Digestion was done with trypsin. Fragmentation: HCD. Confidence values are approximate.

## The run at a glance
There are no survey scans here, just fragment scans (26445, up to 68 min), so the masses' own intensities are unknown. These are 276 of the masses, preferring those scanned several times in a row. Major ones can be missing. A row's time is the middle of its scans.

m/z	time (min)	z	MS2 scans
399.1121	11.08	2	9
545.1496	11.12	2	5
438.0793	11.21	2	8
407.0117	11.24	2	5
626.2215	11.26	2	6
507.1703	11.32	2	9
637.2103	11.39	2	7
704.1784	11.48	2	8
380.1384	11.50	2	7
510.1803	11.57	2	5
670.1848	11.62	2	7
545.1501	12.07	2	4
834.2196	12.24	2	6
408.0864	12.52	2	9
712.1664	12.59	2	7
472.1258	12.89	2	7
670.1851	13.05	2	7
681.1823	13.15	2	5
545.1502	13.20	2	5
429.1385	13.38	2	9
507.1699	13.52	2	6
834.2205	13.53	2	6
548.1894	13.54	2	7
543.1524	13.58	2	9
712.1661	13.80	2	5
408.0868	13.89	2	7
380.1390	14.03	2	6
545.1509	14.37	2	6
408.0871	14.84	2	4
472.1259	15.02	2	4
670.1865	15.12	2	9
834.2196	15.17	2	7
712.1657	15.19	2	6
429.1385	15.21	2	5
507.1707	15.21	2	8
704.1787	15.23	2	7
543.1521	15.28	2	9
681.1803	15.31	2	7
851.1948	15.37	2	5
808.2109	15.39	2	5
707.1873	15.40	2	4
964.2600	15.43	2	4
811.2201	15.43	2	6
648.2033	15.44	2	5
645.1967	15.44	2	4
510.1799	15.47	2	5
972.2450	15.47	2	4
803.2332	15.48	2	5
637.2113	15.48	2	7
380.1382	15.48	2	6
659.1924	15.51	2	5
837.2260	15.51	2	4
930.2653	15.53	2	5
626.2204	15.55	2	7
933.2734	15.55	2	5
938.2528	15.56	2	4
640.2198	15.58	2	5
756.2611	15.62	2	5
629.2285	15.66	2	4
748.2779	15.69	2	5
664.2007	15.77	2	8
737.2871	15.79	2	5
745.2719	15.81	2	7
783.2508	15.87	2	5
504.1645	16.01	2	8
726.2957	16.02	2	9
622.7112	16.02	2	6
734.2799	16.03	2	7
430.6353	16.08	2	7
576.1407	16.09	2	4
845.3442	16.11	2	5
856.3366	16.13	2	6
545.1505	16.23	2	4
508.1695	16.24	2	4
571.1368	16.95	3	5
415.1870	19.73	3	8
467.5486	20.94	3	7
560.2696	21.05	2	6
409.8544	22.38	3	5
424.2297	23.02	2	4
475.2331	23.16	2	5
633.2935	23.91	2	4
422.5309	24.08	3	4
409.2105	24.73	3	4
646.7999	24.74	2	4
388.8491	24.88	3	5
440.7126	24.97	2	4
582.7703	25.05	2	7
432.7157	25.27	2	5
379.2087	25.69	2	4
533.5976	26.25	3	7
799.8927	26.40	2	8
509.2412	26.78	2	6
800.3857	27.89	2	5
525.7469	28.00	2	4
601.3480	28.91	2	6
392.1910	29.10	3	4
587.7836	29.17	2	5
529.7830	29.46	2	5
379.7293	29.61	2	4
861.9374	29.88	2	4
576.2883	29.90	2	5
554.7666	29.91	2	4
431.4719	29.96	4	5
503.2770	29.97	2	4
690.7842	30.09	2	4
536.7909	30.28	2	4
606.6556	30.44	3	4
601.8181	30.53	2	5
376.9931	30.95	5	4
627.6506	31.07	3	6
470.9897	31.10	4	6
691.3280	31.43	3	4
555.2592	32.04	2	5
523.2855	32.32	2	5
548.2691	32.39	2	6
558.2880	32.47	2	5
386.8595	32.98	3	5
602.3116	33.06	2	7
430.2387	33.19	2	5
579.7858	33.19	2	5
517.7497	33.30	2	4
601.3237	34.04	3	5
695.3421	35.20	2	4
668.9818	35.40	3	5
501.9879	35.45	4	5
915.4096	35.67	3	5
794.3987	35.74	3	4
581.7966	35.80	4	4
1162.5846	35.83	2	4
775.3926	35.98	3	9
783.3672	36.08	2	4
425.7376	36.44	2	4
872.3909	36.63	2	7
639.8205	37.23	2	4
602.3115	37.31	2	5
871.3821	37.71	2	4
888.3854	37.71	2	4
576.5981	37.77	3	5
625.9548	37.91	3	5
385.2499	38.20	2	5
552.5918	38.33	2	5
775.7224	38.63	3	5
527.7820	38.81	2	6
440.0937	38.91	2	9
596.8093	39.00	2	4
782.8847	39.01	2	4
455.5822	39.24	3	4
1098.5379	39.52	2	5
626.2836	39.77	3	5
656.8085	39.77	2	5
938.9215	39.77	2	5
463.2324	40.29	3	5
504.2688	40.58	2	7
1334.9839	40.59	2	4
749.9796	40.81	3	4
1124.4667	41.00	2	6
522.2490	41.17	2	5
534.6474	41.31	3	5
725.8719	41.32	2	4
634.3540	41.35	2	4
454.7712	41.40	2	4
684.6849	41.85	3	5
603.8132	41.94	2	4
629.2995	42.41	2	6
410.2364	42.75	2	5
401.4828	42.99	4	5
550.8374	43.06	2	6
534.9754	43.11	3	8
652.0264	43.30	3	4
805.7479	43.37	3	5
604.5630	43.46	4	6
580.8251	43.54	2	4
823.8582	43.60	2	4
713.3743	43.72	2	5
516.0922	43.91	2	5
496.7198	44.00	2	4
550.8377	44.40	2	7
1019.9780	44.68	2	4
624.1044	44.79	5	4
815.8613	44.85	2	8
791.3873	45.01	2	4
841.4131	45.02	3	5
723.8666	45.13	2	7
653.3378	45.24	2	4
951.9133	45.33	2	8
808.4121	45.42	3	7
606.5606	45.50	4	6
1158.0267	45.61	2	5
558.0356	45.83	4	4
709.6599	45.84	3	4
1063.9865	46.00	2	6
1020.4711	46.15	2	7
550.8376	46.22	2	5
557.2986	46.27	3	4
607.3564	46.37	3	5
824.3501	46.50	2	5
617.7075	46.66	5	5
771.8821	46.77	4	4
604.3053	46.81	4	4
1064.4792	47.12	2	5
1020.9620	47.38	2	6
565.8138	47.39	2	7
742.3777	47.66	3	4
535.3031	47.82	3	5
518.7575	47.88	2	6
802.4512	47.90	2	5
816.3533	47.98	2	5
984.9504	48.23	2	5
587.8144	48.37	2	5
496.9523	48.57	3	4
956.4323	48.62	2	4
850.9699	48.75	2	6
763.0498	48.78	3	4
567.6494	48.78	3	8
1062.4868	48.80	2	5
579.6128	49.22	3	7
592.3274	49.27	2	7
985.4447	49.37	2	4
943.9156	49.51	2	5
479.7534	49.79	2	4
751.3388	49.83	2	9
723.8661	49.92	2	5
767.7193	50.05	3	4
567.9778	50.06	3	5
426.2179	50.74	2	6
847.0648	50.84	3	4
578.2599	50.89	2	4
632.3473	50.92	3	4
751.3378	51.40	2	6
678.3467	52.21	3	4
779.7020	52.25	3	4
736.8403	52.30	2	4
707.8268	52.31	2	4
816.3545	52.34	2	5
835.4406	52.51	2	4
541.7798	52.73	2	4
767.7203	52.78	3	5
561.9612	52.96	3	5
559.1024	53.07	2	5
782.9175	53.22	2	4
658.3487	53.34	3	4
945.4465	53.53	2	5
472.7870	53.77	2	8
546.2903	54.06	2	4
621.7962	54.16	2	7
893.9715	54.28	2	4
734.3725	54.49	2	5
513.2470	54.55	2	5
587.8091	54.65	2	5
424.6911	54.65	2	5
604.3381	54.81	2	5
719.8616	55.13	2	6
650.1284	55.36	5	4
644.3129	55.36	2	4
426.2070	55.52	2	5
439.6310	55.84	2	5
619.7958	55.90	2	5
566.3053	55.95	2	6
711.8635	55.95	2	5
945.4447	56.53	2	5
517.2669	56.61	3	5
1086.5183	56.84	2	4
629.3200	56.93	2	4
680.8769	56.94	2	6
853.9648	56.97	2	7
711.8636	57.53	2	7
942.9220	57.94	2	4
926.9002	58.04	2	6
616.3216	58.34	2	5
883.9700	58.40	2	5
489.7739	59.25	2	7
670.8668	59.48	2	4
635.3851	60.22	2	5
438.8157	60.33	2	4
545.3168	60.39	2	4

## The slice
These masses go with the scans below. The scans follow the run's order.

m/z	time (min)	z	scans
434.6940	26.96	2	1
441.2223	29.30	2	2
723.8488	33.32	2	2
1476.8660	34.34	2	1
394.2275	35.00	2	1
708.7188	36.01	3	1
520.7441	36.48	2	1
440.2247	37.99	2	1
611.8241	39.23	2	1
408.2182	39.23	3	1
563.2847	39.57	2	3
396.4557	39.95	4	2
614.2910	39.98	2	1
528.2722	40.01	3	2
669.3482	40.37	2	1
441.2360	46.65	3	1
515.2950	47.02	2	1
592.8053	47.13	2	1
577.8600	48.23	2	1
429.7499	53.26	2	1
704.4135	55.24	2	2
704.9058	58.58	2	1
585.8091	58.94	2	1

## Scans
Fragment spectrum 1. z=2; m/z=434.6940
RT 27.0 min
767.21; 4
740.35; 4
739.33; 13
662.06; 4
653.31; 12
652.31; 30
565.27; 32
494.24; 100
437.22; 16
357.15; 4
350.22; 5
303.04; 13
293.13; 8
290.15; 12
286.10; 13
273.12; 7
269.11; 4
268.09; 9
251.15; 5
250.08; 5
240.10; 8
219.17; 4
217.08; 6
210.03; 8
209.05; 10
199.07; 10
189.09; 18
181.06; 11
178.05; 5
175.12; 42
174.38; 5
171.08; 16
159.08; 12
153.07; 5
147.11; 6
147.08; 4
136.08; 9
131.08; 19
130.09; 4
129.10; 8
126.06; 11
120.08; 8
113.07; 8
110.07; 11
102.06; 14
Match: ESSAGFDR
Estimated confidence: firm, 99%
Other contenders: none
Assignments: y4+ at 494.24, y1+ at 175.12, y5+ at 565.27, y6+ at 652.31, internal SA-CO at 131.08, a2+ at 189.09, y3+ at 437.22, a1+ at 102.06, y7+ at 739.33, b3-H2O+ at 286.10, y2+ at 290.15, internal SA at 159.08, b2-H2O+ at 199.07, imm(F) at 120.08, y2-NH3+ at 273.12, b2+ at 217.08, b4-H2O+ at 357.15

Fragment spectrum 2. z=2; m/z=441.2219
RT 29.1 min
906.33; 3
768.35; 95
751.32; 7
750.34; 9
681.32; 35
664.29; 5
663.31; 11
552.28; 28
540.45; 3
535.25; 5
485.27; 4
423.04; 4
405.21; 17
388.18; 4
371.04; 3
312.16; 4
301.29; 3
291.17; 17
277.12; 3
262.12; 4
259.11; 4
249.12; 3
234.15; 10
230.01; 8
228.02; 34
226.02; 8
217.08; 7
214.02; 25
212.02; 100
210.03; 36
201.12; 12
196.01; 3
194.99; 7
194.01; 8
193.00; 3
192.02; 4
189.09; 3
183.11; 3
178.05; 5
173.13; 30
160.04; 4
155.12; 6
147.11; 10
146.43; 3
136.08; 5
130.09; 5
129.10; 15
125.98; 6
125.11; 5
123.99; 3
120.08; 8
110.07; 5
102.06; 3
Match: LSEFNGSK
Estimated confidence: good, 85%
Other contenders: ISEFNGSK (speculative, 15%)
Assignments (best match): y7+ at 768.35, y6+ at 681.32, a2+ at 173.13, y5+ at 552.28, y4+ at 405.21, y3+ at 291.17, y1-H2O+ at 129.10, b2+ at 201.12, y6-H2O+ at 663.31, y1+ at 147.11, y2+ at 234.15, y7-H2O+ at 750.34, imm(F) at 120.08, y7-NH3+ at 751.32, internal SE at 217.08, y5-NH3+ at 535.25, y1-NH3+ at 130.09, y6-NH3+ at 664.29, internal NGS at 259.11, internal FN at 262.12, b3-H2O+ at 312.16, y4-NH3+ at 388.18, internal EF at 277.12, internal SE-CO at 189.09, imm(E) at 102.06, b2-H2O+ at 183.11, internal EF-CO at 249.12

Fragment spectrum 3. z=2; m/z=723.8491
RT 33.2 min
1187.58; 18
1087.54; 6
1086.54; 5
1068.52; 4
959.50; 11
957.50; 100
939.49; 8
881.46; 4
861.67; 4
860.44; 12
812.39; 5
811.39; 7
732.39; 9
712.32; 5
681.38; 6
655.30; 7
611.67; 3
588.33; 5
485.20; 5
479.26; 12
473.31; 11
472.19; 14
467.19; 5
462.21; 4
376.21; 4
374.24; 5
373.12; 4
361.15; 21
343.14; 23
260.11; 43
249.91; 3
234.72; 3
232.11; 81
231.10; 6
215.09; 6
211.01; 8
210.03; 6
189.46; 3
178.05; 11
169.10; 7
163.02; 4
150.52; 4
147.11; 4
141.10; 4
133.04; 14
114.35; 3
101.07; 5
Match: C(+57.02)VTEPGAGSDVAGVK
Estimated confidence: firm, 99%
Other contenders: none
Assignments: y11+ at 957.50, a2+ at 232.11, b2+ at 260.11, b3-H2O+ at 343.14, b3+ at 361.15, y13+ at 1187.58, a1+ at 133.04, b4-H2O+ at 472.19, y11++ at 479.26, y10+ at 860.44, y5+ at 473.31, y8+ at 732.39, y11-H2O+ at 939.49, internal TE at 231.10, y12+ isotope at 1087.54, internal PGAGSD at 485.20, y12+ at 1086.54, y4+ at 374.24, y6+ at 588.33, y1+ at 147.11, y12-H2O+ at 1068.52

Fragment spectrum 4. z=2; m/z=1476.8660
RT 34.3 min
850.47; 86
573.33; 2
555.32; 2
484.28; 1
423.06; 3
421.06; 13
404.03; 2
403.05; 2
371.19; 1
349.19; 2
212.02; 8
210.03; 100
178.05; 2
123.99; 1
Match: no reliable match

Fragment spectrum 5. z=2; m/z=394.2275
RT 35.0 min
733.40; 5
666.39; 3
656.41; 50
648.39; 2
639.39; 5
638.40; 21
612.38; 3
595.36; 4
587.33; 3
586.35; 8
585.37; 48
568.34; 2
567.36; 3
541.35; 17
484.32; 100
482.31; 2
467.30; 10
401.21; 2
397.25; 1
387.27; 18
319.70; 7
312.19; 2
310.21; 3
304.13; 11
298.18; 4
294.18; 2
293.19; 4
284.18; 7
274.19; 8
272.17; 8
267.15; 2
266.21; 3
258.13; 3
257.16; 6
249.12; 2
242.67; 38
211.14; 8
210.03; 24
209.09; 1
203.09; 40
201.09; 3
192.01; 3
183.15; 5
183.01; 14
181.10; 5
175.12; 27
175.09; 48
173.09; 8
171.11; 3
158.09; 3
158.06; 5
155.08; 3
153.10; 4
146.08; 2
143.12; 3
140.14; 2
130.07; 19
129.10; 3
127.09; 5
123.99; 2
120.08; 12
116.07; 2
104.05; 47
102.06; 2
Match: MATPLVR
Estimated confidence: firm, 99%
Other contenders: none
Assignments: y4+ at 484.32, y6+ at 656.41, a2+ at 175.09, y5+ at 585.37, imm(M) at 104.05, b2+ at 203.09, y4++ at 242.67, y1+ at 175.12, y6-H2O+ at 638.40, y3+ at 387.27, b3+ at 304.13, y4-NH3+ at 467.30, y2+ at 274.19, internal AT at 173.09, internal PL at 211.14, y6-H2O++ at 319.70, y5-H2O++ at 284.18, y2-NH3+ at 257.16, internal PL-CO at 183.15, y5++ at 293.19, internal PLV at 310.21, y1-NH3+ at 158.09, internal AT-H2O at 155.08, y5-H2O+ at 567.36, y5-NH3+ at 568.34, internal TPL at 312.19, internal TPL-H2O at 294.18

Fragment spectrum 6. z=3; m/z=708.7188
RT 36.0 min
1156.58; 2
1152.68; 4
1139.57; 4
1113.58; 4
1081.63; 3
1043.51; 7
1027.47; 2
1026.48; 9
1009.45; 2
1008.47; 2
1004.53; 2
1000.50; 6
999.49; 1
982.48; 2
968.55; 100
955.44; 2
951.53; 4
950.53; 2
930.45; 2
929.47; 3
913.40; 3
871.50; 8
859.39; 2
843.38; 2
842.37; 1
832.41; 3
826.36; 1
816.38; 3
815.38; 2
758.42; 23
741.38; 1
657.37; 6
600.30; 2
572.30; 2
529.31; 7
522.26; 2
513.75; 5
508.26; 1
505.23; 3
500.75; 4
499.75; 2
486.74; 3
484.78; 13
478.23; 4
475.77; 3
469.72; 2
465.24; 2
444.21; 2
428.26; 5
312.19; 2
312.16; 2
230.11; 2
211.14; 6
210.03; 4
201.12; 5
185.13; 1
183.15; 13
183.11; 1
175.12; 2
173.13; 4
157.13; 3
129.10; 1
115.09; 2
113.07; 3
Match: ISENKNER(+0.98)AIPITQTGPVR
Estimated confidence: firm, 99%
Other contenders: none
Assignments: y9+ at 968.55, y7+ at 758.42, y9++ at 484.78, internal IP-CO at 183.15, b9-NH3+ at 1026.48, y8+ at 871.50, b9+ at 1043.51, y5+ at 529.31, y6+ at 657.37, internal IP at 211.14, y4+ at 428.26, b2+ at 201.12, b9-NH3++ at 513.75, y11+ at 1152.68, b10-NH3+ at 1139.57, a2+ at 173.13, b8-NH3++ at 478.23, y9-NH3+ at 951.53, b8++ at 486.74, y9-H2O++ at 475.77, y10+ at 1081.63, internal AI-CO at 157.13, y1+ at 175.12, b7+ at 815.38, internal PIT at 312.19, b5+ at 572.30, b8-NH3+ at 955.44, y9-H2O+ at 950.53, b4+ at 444.21, b9++ at 522.26, internal TQ at 230.11, b3-H2O+ at 312.16, b2-H2O+ at 183.11, internal AI at 185.13, y7-NH3+ at 741.38

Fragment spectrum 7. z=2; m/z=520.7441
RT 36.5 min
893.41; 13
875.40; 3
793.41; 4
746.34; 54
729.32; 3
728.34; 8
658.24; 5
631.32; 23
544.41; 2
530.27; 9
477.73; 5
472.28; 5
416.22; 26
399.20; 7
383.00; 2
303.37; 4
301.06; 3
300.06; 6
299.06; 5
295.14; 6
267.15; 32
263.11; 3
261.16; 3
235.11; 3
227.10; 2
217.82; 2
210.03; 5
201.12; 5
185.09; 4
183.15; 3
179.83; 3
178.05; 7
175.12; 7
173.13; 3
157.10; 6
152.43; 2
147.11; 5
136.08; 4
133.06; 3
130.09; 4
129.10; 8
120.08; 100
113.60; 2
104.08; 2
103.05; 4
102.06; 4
Match: FFDTNPSGR
Estimated confidence: firm, 99%
Other contenders: none
Assignments: imm(F) at 120.08, y7+ at 746.34, a2+ at 267.15, y4+ at 416.22, y6+ at 631.32, y8+ at 893.41, y5+ at 530.27, y7-H2O+ at 728.34, y4-NH3+ at 399.20, y1+ at 175.12, b2+ at 295.14, internal PS-CO at 157.10, internal PS at 185.09, y7-NH3+ at 729.32, y8-H2O+ at 875.40

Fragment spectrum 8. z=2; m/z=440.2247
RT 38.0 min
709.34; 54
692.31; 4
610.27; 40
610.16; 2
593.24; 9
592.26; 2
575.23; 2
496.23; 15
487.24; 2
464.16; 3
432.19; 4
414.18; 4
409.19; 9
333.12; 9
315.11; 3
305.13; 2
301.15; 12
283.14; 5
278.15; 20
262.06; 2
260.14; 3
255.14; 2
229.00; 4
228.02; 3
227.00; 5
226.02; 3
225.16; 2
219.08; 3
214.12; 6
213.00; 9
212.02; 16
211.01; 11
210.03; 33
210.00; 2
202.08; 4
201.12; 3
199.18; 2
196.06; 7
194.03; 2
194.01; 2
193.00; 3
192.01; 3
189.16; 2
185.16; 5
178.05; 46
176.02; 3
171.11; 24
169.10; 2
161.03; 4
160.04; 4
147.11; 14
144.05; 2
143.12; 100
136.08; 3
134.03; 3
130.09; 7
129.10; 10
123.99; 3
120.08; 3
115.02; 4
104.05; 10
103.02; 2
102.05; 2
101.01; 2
Match: GLVNSMMK
Estimated confidence: firm, 99%
Other contenders: none
Assignments: a2+ at 143.12, y6+ at 709.34, y5+ at 610.27, b2+ at 171.11, y2+ at 278.15, y4+ at 496.23, y1+ at 147.11, internal VNS at 301.15, y1-H2O+ at 129.10, imm(M) at 104.05, y3+ at 409.19, y5-NH3+ at 593.24, internal NSM at 333.12, y1-NH3+ at 130.09, internal VN at 214.12, internal VNS-H2O at 283.14, internal NS at 202.08, internal VNSM at 432.19, y6-NH3+ at 692.31, internal SM at 219.08, internal NSMM at 464.16, internal NSM-H2O at 315.11, y2-H2O+ at 260.14, y5-H2O+ at 592.26

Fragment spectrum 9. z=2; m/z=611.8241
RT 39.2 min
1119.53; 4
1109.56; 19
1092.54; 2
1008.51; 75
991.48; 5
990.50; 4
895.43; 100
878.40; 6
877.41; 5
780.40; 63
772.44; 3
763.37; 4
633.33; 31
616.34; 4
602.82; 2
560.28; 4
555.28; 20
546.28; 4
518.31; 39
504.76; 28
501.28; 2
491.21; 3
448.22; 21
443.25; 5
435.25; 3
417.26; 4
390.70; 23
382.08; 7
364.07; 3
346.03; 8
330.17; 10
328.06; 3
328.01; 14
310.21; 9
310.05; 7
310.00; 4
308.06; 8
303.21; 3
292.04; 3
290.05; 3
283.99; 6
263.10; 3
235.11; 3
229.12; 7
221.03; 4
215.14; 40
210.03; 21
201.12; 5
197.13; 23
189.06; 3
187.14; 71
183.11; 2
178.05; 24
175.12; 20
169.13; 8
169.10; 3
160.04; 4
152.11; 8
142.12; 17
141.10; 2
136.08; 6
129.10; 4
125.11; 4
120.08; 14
Match: LTLDFDTNKR
Estimated confidence: firm, 99%
Other contenders: none
Assignments: y7+ at 895.43, y8+ at 1008.51, a2+ at 187.14, y6+ at 780.40, b2+ at 215.14, y4+ at 518.31, y5+ at 633.33, y8++ at 504.76, b2-H2O+ at 197.13, y6++ at 390.70, y7++ at 448.22, y9++ at 555.28, y1+ at 175.12, y9+ at 1109.56, imm(F) at 120.08, internal TLD at 330.17, b3-H2O+ at 310.21, internal LD at 229.12, y7-NH3+ at 878.40, y7-H2O+ at 877.41, internal LD-CO at 201.12, b4+ at 443.25, y8-NH3+ at 991.48, y3+ at 417.26, y6-NH3+ at 763.37, y9-H2O++ at 546.28, y8-H2O+ at 990.50, y2+ at 303.21, internal DF at 263.10, internal DF-CO at 235.11, internal LDFD at 491.21, parent-H2O++ at 602.82, y4-NH3+ at 501.28, y9-NH3+ at 1092.54

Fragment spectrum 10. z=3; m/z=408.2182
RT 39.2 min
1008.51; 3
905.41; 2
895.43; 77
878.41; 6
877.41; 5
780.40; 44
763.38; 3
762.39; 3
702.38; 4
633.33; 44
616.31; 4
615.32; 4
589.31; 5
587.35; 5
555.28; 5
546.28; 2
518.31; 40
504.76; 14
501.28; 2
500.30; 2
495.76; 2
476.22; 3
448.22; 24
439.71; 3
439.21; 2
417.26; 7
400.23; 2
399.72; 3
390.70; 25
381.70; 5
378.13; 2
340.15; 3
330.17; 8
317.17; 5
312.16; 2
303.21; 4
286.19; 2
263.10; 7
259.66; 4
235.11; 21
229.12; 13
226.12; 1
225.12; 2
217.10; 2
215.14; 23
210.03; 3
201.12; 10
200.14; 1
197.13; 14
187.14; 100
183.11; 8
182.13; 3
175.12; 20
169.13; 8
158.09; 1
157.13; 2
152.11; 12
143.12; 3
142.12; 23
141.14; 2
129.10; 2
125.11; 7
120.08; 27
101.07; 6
Same neutral mass as scan 9, at another charge and at about the same time. The peaks in common include that scan's y5+, y6+, y6++, y7+, y7++, y8+, y8++ and y9++.
Match: LTLDFDTNKR
Estimated confidence: firm, 99%
Other contenders: none
Assignments: a2+ at 187.14, y7+ at 895.43, y5+ at 633.33, y6+ at 780.40, y4+ at 518.31, imm(F) at 120.08, y6++ at 390.70, y7++ at 448.22, b2+ at 215.14, internal DF-CO at 235.11, y1+ at 175.12, b2-H2O+ at 197.13, y8++ at 504.76, internal LD at 229.12, internal LD-CO at 201.12, internal TLD at 330.17, internal DF at 263.10, y3+ at 417.26, y7-NH3+ at 878.41, y5++ at 317.17, y7-H2O+ at 877.41, y9++ at 555.28, y6-H2O++ at 381.70, y5-NH3+ at 616.31, y2+ at 303.21, y5-H2O+ at 615.32, y4++ at 259.66, y6-NH3+ at 763.38, y6-H2O+ at 762.39, y8+ at 1008.51, y7-H2O++ at 439.21, y3-NH3+ at 400.23, y4-NH3+ at 501.28, internal DFD at 378.13, y8-H2O++ at 495.76, y9-H2O++ at 546.28, y2-NH3+ at 286.19, y4-H2O+ at 500.30, internal TLD-H2O at 312.16, y1-NH3+ at 158.09

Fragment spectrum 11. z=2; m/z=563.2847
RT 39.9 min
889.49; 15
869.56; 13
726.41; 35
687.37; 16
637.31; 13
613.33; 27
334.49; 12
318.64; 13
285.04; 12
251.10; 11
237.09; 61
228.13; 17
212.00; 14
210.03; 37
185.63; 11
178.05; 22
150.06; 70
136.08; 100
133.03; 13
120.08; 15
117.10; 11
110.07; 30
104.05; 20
Match: KIQNEIYSM
Estimated confidence: firm, 99%
Other contenders: none
Assignments: imm(Y) at 136.08, y1+ at 150.06, y2+ at 237.09, b6+ at 726.41, b5+ at 613.33, imm(M) at 104.05, internal YS at 251.10

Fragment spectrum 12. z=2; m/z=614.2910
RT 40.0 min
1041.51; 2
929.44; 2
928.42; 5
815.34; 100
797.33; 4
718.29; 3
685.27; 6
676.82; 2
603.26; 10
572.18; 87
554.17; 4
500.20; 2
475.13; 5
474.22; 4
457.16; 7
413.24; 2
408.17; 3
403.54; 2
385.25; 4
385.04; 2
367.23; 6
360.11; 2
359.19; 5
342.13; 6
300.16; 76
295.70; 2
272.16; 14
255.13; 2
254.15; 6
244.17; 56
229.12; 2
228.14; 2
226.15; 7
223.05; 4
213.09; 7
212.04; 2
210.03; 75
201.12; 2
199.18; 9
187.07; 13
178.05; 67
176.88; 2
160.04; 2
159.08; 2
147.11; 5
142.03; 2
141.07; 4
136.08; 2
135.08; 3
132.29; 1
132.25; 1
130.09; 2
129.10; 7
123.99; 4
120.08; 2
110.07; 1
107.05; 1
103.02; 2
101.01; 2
Match: ADLIPDEDDPK
Estimated confidence: firm, 99%
Other contenders: none
Assignments: y7+ at 815.34, internal PDEDD at 572.18, b3+ at 300.16, y2+ at 244.17, a3+ at 272.16, b2+ at 187.07, y5+ at 603.26, y1-H2O+ at 129.10, internal PD at 213.09, y2-H2O+ at 226.15, internal PDED at 457.16, internal PDE at 342.13, y8+ at 928.42, y3+ at 359.19, y1+ at 147.11, internal DEDD at 475.13, a4+ at 385.25, y4+ at 474.22, y7-H2O+ at 797.33, y6+ at 718.29, y7++ at 408.17, y9+ at 1041.51, internal DL at 229.12, a2+ at 159.08, y1-NH3+ at 130.09, internal DL-CO at 201.12, internal DED at 360.11, b4+ at 413.24

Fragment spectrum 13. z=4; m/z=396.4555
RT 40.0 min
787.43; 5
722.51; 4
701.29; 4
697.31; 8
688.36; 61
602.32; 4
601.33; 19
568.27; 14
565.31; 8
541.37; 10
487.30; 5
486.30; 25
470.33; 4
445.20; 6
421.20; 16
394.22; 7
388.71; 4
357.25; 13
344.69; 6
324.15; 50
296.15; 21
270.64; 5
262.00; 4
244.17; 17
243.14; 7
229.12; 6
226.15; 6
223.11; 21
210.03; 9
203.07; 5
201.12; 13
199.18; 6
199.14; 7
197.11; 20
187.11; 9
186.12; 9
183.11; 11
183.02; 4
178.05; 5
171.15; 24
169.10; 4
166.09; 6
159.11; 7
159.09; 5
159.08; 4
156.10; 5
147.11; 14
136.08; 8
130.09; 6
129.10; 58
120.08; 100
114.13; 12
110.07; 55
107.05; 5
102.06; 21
Match: HWPFEVVSDGGKPK
Estimated confidence: firm, 99%
Other contenders: none
Assignments: imm(F) at 120.08, y7+ at 688.36, y1-H2O+ at 129.10, imm(H) at 110.07, b2+ at 324.15, y5+ at 486.30, internal VV-CO at 171.15, imm(E) at 102.06, a2+ at 296.15, y6+ at 601.33, y2+ at 244.17, b3+ at 421.20, b4+ at 568.27, y1+ at 147.11, internal EV-CO at 201.12, internal GK at 186.12, internal VS at 187.11, b5+ at 697.31, internal GGK at 243.14, internal VV at 199.14, internal VS-CO at 159.11, y8++ at 394.22, internal EV at 229.12, y1-NH3+ at 130.09, y7++ at 344.69, y2-H2O+ at 226.15, imm(W) at 159.09, y8+ at 787.43, internal SD at 203.07, internal VS-H2O at 169.10

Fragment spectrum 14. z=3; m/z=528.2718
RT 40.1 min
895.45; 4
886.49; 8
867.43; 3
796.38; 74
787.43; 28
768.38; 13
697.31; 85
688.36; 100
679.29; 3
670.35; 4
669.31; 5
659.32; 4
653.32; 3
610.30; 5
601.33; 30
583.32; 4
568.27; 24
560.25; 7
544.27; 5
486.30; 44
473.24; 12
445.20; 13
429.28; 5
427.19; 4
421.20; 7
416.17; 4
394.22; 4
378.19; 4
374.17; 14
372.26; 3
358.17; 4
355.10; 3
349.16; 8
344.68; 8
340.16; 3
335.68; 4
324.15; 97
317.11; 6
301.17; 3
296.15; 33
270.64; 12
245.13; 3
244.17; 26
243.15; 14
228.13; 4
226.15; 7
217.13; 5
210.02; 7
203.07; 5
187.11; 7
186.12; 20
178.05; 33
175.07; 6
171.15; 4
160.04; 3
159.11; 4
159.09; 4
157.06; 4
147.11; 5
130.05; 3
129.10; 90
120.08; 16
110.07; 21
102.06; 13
The same neutral mass as scan 13, at another charge and at about the same time. The peaks in common include scan 13's y1+, y2+, y5+, y6+, y7+, y7++, y8+ and y8++.
Match: HWPFEVVSDGGKPK
Estimated confidence: firm, 99%
Other contenders: none
Assignments: y7+ at 688.36, b2+ at 324.15, y1-H2O+ at 129.10, b5+ at 697.31, b6+ at 796.38, y5+ at 486.30, a2+ at 296.15, y6+ at 601.33, y8+ at 787.43, y2+ at 244.17, b4+ at 568.27, imm(H) at 110.07, internal GK at 186.12, imm(F) at 120.08, internal PFE at 374.17, internal GGK at 243.15, a6+ at 768.38, imm(E) at 102.06, internal PFEV at 473.24, y7++ at 344.68, b5++ at 349.16, y2-H2O+ at 226.15, internal VS at 187.11, internal WPFE at 560.25, b3+ at 421.20, internal SDGG at 317.11, internal SD-CO at 175.07, internal SD at 203.07, a5+ at 669.31, y4+ at 429.28, internal PF-CO at 217.13, y1+ at 147.11, b7+ at 895.45, internal VS-CO at 159.11, y7-H2O+ at 670.35, imm(W) at 159.09, y6-H2O+ at 583.32, y7-H2O++ at 335.68, internal DGGK at 358.17, y8++ at 394.22, y3+ at 372.26, y6++ at 301.17, internal PF at 245.13, b5-H2O+ at 679.29

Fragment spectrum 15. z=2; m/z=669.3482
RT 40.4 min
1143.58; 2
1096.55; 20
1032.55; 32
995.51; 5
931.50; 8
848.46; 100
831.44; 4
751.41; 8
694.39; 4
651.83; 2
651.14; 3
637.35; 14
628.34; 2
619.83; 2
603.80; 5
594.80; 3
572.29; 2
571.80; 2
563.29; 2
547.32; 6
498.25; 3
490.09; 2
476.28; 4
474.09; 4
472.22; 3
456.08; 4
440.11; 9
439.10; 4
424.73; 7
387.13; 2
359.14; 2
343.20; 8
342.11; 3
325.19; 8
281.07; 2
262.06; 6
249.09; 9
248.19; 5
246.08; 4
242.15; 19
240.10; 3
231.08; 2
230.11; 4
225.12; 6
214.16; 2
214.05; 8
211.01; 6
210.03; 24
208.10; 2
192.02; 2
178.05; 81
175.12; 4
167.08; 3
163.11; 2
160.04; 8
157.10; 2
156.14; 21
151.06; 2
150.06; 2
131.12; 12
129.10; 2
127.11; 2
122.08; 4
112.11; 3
Match: IQTM(+15.99)PGFASTLR
Estimated confidence: firm, 99%
Other contenders: none
Assignments: y8+ at 848.46, y10-CH4SO+ at 1032.55, y10+ at 1096.55, b2+ at 242.15, parent-CH4SO++ at 637.35, internal TM(+15.99) at 249.09, b3+ at 343.20, b3-H2O+ at 325.19, y9-CH4SO+ at 931.50, y7+ at 751.41, y8++ at 424.73, y5+ at 547.32, b2-NH3+ at 225.12, y11-H2O++ at 603.80, internal QT at 230.11, y1+ at 175.12, y6+ at 694.39, y8-NH3+ at 831.44, y4+ at 476.28, y9++ at 498.25, b4-H2O+ at 472.22, a2+ at 214.16, internal TM(+15.99)-H2O at 231.08

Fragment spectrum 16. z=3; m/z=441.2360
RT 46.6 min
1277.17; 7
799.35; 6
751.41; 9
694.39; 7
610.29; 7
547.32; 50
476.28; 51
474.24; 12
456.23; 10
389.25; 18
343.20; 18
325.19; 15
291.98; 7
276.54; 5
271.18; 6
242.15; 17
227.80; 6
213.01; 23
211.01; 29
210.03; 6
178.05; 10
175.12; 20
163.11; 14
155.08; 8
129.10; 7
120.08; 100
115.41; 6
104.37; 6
Relative to scan 15, the neutral mass is about 16.00 Da lighter. The peaks in common include scan 15's b2+, b3+, y1+, y4+, y5+, y6+ and y7+.
Match: IQTMPGFASTLR
Estimated confidence: firm, 99%
Other contenders: none
Assignments: imm(F) at 120.08, y4+ at 476.28, y5+ at 547.32, y1+ at 175.12, b3+ at 343.20, y3+ at 389.25, b2+ at 242.15, b3-H2O+ at 325.19, b4+ at 474.24, b4-H2O+ at 456.23, y7+ at 751.41, internal PG at 155.08, y6+ at 694.39, y2-NH3+ at 271.18

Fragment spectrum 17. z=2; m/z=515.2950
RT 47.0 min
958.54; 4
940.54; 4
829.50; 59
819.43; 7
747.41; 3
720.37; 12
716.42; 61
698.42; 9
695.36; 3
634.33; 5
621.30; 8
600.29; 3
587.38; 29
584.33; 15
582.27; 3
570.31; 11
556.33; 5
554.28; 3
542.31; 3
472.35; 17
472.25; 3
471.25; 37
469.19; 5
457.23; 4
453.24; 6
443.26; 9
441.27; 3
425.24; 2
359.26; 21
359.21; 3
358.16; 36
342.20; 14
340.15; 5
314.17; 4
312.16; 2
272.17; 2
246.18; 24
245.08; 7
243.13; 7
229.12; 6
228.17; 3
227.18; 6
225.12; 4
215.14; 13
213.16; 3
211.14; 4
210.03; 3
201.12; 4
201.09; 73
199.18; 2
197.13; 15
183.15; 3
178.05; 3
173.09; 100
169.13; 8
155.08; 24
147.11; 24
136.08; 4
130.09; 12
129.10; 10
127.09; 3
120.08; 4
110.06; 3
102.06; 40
Match: AEIEDILVK
Estimated confidence: firm, 99%
Other contenders: none
Assignments: a2+ at 173.09, b2+ at 201.09, y6+ at 716.42, y7+ at 829.50, imm(E) at 102.06, internal IEDI at 471.25, internal IED at 358.16, y5+ at 587.38, y2+ at 246.18, y1+ at 147.11, y3+ at 359.26, y4+ at 472.35, internal DIL at 342.20, internal EI-CO at 215.14, y1-NH3+ at 130.09, y1-H2O+ at 129.10, y6-H2O+ at 698.42, internal EI at 243.13, internal ED at 245.08, internal DI at 229.12, internal IL at 227.18, internal IED-H2O at 340.15, y8+ at 958.54, y8-H2O+ at 940.54, internal EI-H2O at 225.12, b3+ at 314.17, internal DI-CO at 201.12, internal DILV at 441.27, internal LV at 213.16, y2-H2O+ at 228.17, internal IL-CO at 199.18

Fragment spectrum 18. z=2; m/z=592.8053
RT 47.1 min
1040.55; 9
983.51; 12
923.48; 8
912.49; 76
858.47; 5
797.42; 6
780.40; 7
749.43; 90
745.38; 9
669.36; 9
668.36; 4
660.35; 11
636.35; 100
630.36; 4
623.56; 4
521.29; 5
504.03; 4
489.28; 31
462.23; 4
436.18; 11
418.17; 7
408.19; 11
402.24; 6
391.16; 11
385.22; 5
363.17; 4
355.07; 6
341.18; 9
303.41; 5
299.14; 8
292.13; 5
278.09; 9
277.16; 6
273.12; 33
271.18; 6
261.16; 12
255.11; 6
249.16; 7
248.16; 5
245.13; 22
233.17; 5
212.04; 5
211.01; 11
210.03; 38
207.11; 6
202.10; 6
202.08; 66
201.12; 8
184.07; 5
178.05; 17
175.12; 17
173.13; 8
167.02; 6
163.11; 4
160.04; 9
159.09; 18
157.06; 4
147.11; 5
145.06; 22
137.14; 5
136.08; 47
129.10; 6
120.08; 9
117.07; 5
Match: SGGAYLFSNLR
Estimated confidence: firm, 99%
Other contenders: none
Assignments: y5+ at 636.35, y6+ at 749.43, y7+ at 912.49, b3+ at 202.08, imm(Y) at 136.08, b4+ at 273.12, y4+ at 489.28, b2+ at 145.06, a4+ at 245.13, y1+ at 175.12, internal LF at 261.16, a5+ at 408.19, b5+ at 436.18, imm(F) at 120.08, y9+ at 1040.55, b5-H2O+ at 418.17, internal YL-CO at 249.16, internal YL at 277.16, b4-H2O+ at 255.11, y2-NH3+ at 271.18, y3+ at 402.24, b3-H2O+ at 184.07, a2+ at 117.07, internal LF-CO at 233.17, y3-NH3+ at 385.22, internal GAY at 292.13

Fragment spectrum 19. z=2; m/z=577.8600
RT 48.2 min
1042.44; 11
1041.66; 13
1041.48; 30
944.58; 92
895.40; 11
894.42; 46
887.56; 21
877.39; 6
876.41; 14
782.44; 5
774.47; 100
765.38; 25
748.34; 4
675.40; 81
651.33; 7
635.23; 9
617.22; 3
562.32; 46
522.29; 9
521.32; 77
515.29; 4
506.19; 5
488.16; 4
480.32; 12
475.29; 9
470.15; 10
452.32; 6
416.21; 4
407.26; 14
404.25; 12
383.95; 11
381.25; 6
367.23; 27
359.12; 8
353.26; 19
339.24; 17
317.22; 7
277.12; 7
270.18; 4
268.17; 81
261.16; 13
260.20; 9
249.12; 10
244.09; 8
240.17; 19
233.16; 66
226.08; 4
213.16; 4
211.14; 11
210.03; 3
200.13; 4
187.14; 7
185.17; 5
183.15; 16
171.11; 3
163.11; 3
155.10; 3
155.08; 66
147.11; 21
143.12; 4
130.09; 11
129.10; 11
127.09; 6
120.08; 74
Match: IPGIVISASGIK
Estimated confidence: firm, 99%
Other contenders: none
Assignments: y8+ at 774.47, y10+ at 944.58, b3+ at 268.17, y7+ at 675.40, y11++ at 521.32, internal PG at 155.08, y6+ at 562.32, internal PGIV at 367.23, y9+ at 887.56, y1+ at 147.11, a4+ at 353.26, a3+ at 240.17, a2+ at 183.15, b5+ at 480.32, y4+ at 404.25, y1-H2O+ at 129.10, y1-NH3+ at 130.09, b2+ at 211.14, y2+ at 260.20, y5+ at 475.29, y3+ at 317.22, a5+ at 452.32, internal PG-CO at 127.09, b4+ at 381.25, internal IV-CO at 185.17, internal GI-CO at 143.12, internal IV at 213.16, internal GIV at 270.18, internal GI at 171.11

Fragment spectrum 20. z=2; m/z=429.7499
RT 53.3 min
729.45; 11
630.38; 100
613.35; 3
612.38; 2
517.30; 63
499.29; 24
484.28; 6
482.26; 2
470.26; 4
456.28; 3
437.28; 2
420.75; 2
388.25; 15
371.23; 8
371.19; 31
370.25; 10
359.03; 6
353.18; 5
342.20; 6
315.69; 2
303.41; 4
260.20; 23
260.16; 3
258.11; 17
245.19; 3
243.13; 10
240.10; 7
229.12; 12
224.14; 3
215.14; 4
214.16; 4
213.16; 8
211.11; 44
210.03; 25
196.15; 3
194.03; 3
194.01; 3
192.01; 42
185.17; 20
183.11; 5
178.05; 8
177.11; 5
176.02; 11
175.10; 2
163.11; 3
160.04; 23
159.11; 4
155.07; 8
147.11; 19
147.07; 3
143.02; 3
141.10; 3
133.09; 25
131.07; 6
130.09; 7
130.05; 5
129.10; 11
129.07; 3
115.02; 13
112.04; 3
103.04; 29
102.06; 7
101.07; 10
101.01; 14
Match: VELEQLK
Estimated confidence: speculative, 35%
Other contenders: EVLEIQK (speculative, 15%); EVIELQK (speculative, 15%); EVLEQIK (speculative, 10%); another sequence or form (speculative, 25%)
Assignments (best match): y5+ at 630.38, y4+ at 517.30, b2-H2O+ at 211.11, y4-H2O+ at 499.29, y2+ at 260.20, y1+ at 147.11, internal EQ at 258.11, y3+ at 388.25, b2+ at 229.12, y1-H2O+ at 129.10, internal EL at 243.13, y3-H2O+ at 370.25, imm(Q) at 101.07, y3-NH3+ at 371.23, y1-NH3+ at 130.09, internal EQ-H2O at 240.10, imm(E) at 102.06, b3+ at 342.20, internal EL-CO at 215.14, y5-H2O+ at 612.38, y5++ at 315.69, parent-H2O++ at 420.75

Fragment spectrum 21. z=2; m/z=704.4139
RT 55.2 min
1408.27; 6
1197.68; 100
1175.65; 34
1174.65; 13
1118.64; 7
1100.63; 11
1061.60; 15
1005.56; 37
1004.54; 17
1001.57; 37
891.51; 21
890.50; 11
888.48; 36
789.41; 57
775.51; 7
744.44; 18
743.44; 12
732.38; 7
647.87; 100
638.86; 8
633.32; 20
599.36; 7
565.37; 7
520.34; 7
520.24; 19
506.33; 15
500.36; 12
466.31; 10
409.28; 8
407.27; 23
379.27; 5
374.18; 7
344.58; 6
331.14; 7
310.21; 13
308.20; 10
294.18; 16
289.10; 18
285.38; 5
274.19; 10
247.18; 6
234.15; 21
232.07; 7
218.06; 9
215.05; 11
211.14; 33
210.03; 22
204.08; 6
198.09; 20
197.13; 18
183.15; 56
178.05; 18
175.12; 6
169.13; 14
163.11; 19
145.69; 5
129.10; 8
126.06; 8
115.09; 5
Match: LPPVLVGVLGNDSK
Estimated confidence: firm, 99%
Other contenders: none
Assignments: y12+ at 1197.68, y13++ at 647.87, y8+ at 789.41, a2+ at 183.15, y10+ at 1001.57, y9+ at 888.48, b2+ at 211.14, b4+ at 407.27, y2+ at 234.15, y6+ at 633.32, y5+ at 520.24, internal PV at 197.13, internal PPV at 294.18, internal PPVLV at 506.33, internal PV-CO at 169.13, internal PVL at 310.21, y11+ at 1100.63, b3+ at 308.20, y13-H2O++ at 638.86, y1-H2O+ at 129.10, internal PVLV at 409.28, b8+ at 775.51, b5+ at 520.34, internal PVLVGV at 565.37

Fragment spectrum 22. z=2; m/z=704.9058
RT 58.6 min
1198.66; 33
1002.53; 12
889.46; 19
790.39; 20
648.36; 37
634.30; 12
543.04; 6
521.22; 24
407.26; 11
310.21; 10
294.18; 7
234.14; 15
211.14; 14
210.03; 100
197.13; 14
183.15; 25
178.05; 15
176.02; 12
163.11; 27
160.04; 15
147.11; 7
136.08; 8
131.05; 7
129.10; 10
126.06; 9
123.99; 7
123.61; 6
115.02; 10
Relative to scan 21, this peptide measures about 0.98 Da heavier. Shared peaks include that scan's b2+, b4+ and y2+. Moved by the same mass: that scan's y5+ to 521.22, y6+ to 634.30, y8+ to 790.39, y9+ to 889.46, y10+ to 1002.53.
Match: LPPVLVGVLGN(+0.98)DSK
Estimated confidence: good, 95%
Other contenders: none
Assignments: y13++ at 648.36, y12+ at 1198.66, a2+ at 183.15, y5+ at 521.22, y8+ at 790.39, y9+ at 889.46, y2+ at 234.14, internal PV at 197.13, b2+ at 211.14, y6+ at 634.30, y10+ at 1002.53, b4+ at 407.26, internal PVL at 310.21, y1-H2O+ at 129.10, internal PPV at 294.18, y1+ at 147.11

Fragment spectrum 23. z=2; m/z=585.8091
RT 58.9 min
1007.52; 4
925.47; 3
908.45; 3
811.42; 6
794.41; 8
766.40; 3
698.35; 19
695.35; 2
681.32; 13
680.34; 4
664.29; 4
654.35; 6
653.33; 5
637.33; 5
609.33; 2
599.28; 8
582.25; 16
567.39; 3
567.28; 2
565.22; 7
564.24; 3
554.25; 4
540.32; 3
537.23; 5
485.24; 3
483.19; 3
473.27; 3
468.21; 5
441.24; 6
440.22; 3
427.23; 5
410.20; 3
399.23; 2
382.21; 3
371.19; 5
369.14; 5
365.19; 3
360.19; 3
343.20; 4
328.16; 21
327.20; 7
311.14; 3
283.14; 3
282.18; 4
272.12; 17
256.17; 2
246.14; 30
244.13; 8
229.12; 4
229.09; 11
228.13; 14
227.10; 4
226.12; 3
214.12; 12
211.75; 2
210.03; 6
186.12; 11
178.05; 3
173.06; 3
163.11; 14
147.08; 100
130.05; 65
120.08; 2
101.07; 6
Match: N(+0.98)GVVNNVLNVQ
Estimated confidence: good, 90%
Other contenders: none
Assignments: y1+ at 147.08, y1-NH3+ at 130.05, y2+ at 246.14, internal VNN at 328.16, b7+ at 698.35, b3+ at 272.12, b6-NH3+ at 582.25, y2-H2O+ at 228.13, b7-NH3+ at 681.32, internal VN at 214.12, internal NN at 229.09, internal VN-CO at 186.12, b8-NH3+ at 794.41, a3+ at 244.13, b6+ at 599.28, internal NVL at 327.20, b8+ at 811.42, imm(Q) at 101.07, internal NNVL at 441.24, b4+ at 371.19, b5-NH3+ at 468.21, internal VVNN at 427.23, b7-H2O+ at 680.34, a4+ at 343.20, y2-NH3+ at 229.12, b10-NH3+ at 1007.52, y3+ at 360.19, b2+ at 173.06, b5+ at 485.24, b9+ at 925.47, b9-NH3+ at 908.45, y4+ at 473.27, internal GVV at 256.17

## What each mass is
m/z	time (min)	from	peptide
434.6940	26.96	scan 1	ESSAGFDR
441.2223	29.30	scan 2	LSEFNGSK
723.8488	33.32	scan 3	C(+57.02)VTEPGAGSDVAGVK
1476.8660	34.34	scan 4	unlabelled
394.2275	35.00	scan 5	MATPLVR
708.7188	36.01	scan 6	ISENKNER(+0.98)AIPITQTGPVR
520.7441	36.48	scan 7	FFDTNPSGR
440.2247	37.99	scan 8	GLVNSMMK
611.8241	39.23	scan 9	LTLDFDTNKR
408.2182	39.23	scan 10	LTLDFDTNKR
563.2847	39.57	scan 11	KIQNEIYSM
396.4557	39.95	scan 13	HWPFEVVSDGGKPK
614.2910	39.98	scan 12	ADLIPDEDDPK
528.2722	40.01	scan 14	HWPFEVVSDGGKPK
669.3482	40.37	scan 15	IQTM(+15.99)PGFASTLR
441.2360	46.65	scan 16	IQTMPGFASTLR
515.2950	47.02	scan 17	AEIEDILVK
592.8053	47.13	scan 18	SGGAYLFSNLR
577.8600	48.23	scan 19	IPGIVISASGIK
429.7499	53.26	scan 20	VELEQLK (only a guess)
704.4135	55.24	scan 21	LPPVLVGVLGNDSK
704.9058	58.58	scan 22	LPPVLVGVLGN(+0.98)DSK
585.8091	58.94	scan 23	N(+0.98)GVVNNVLNVQ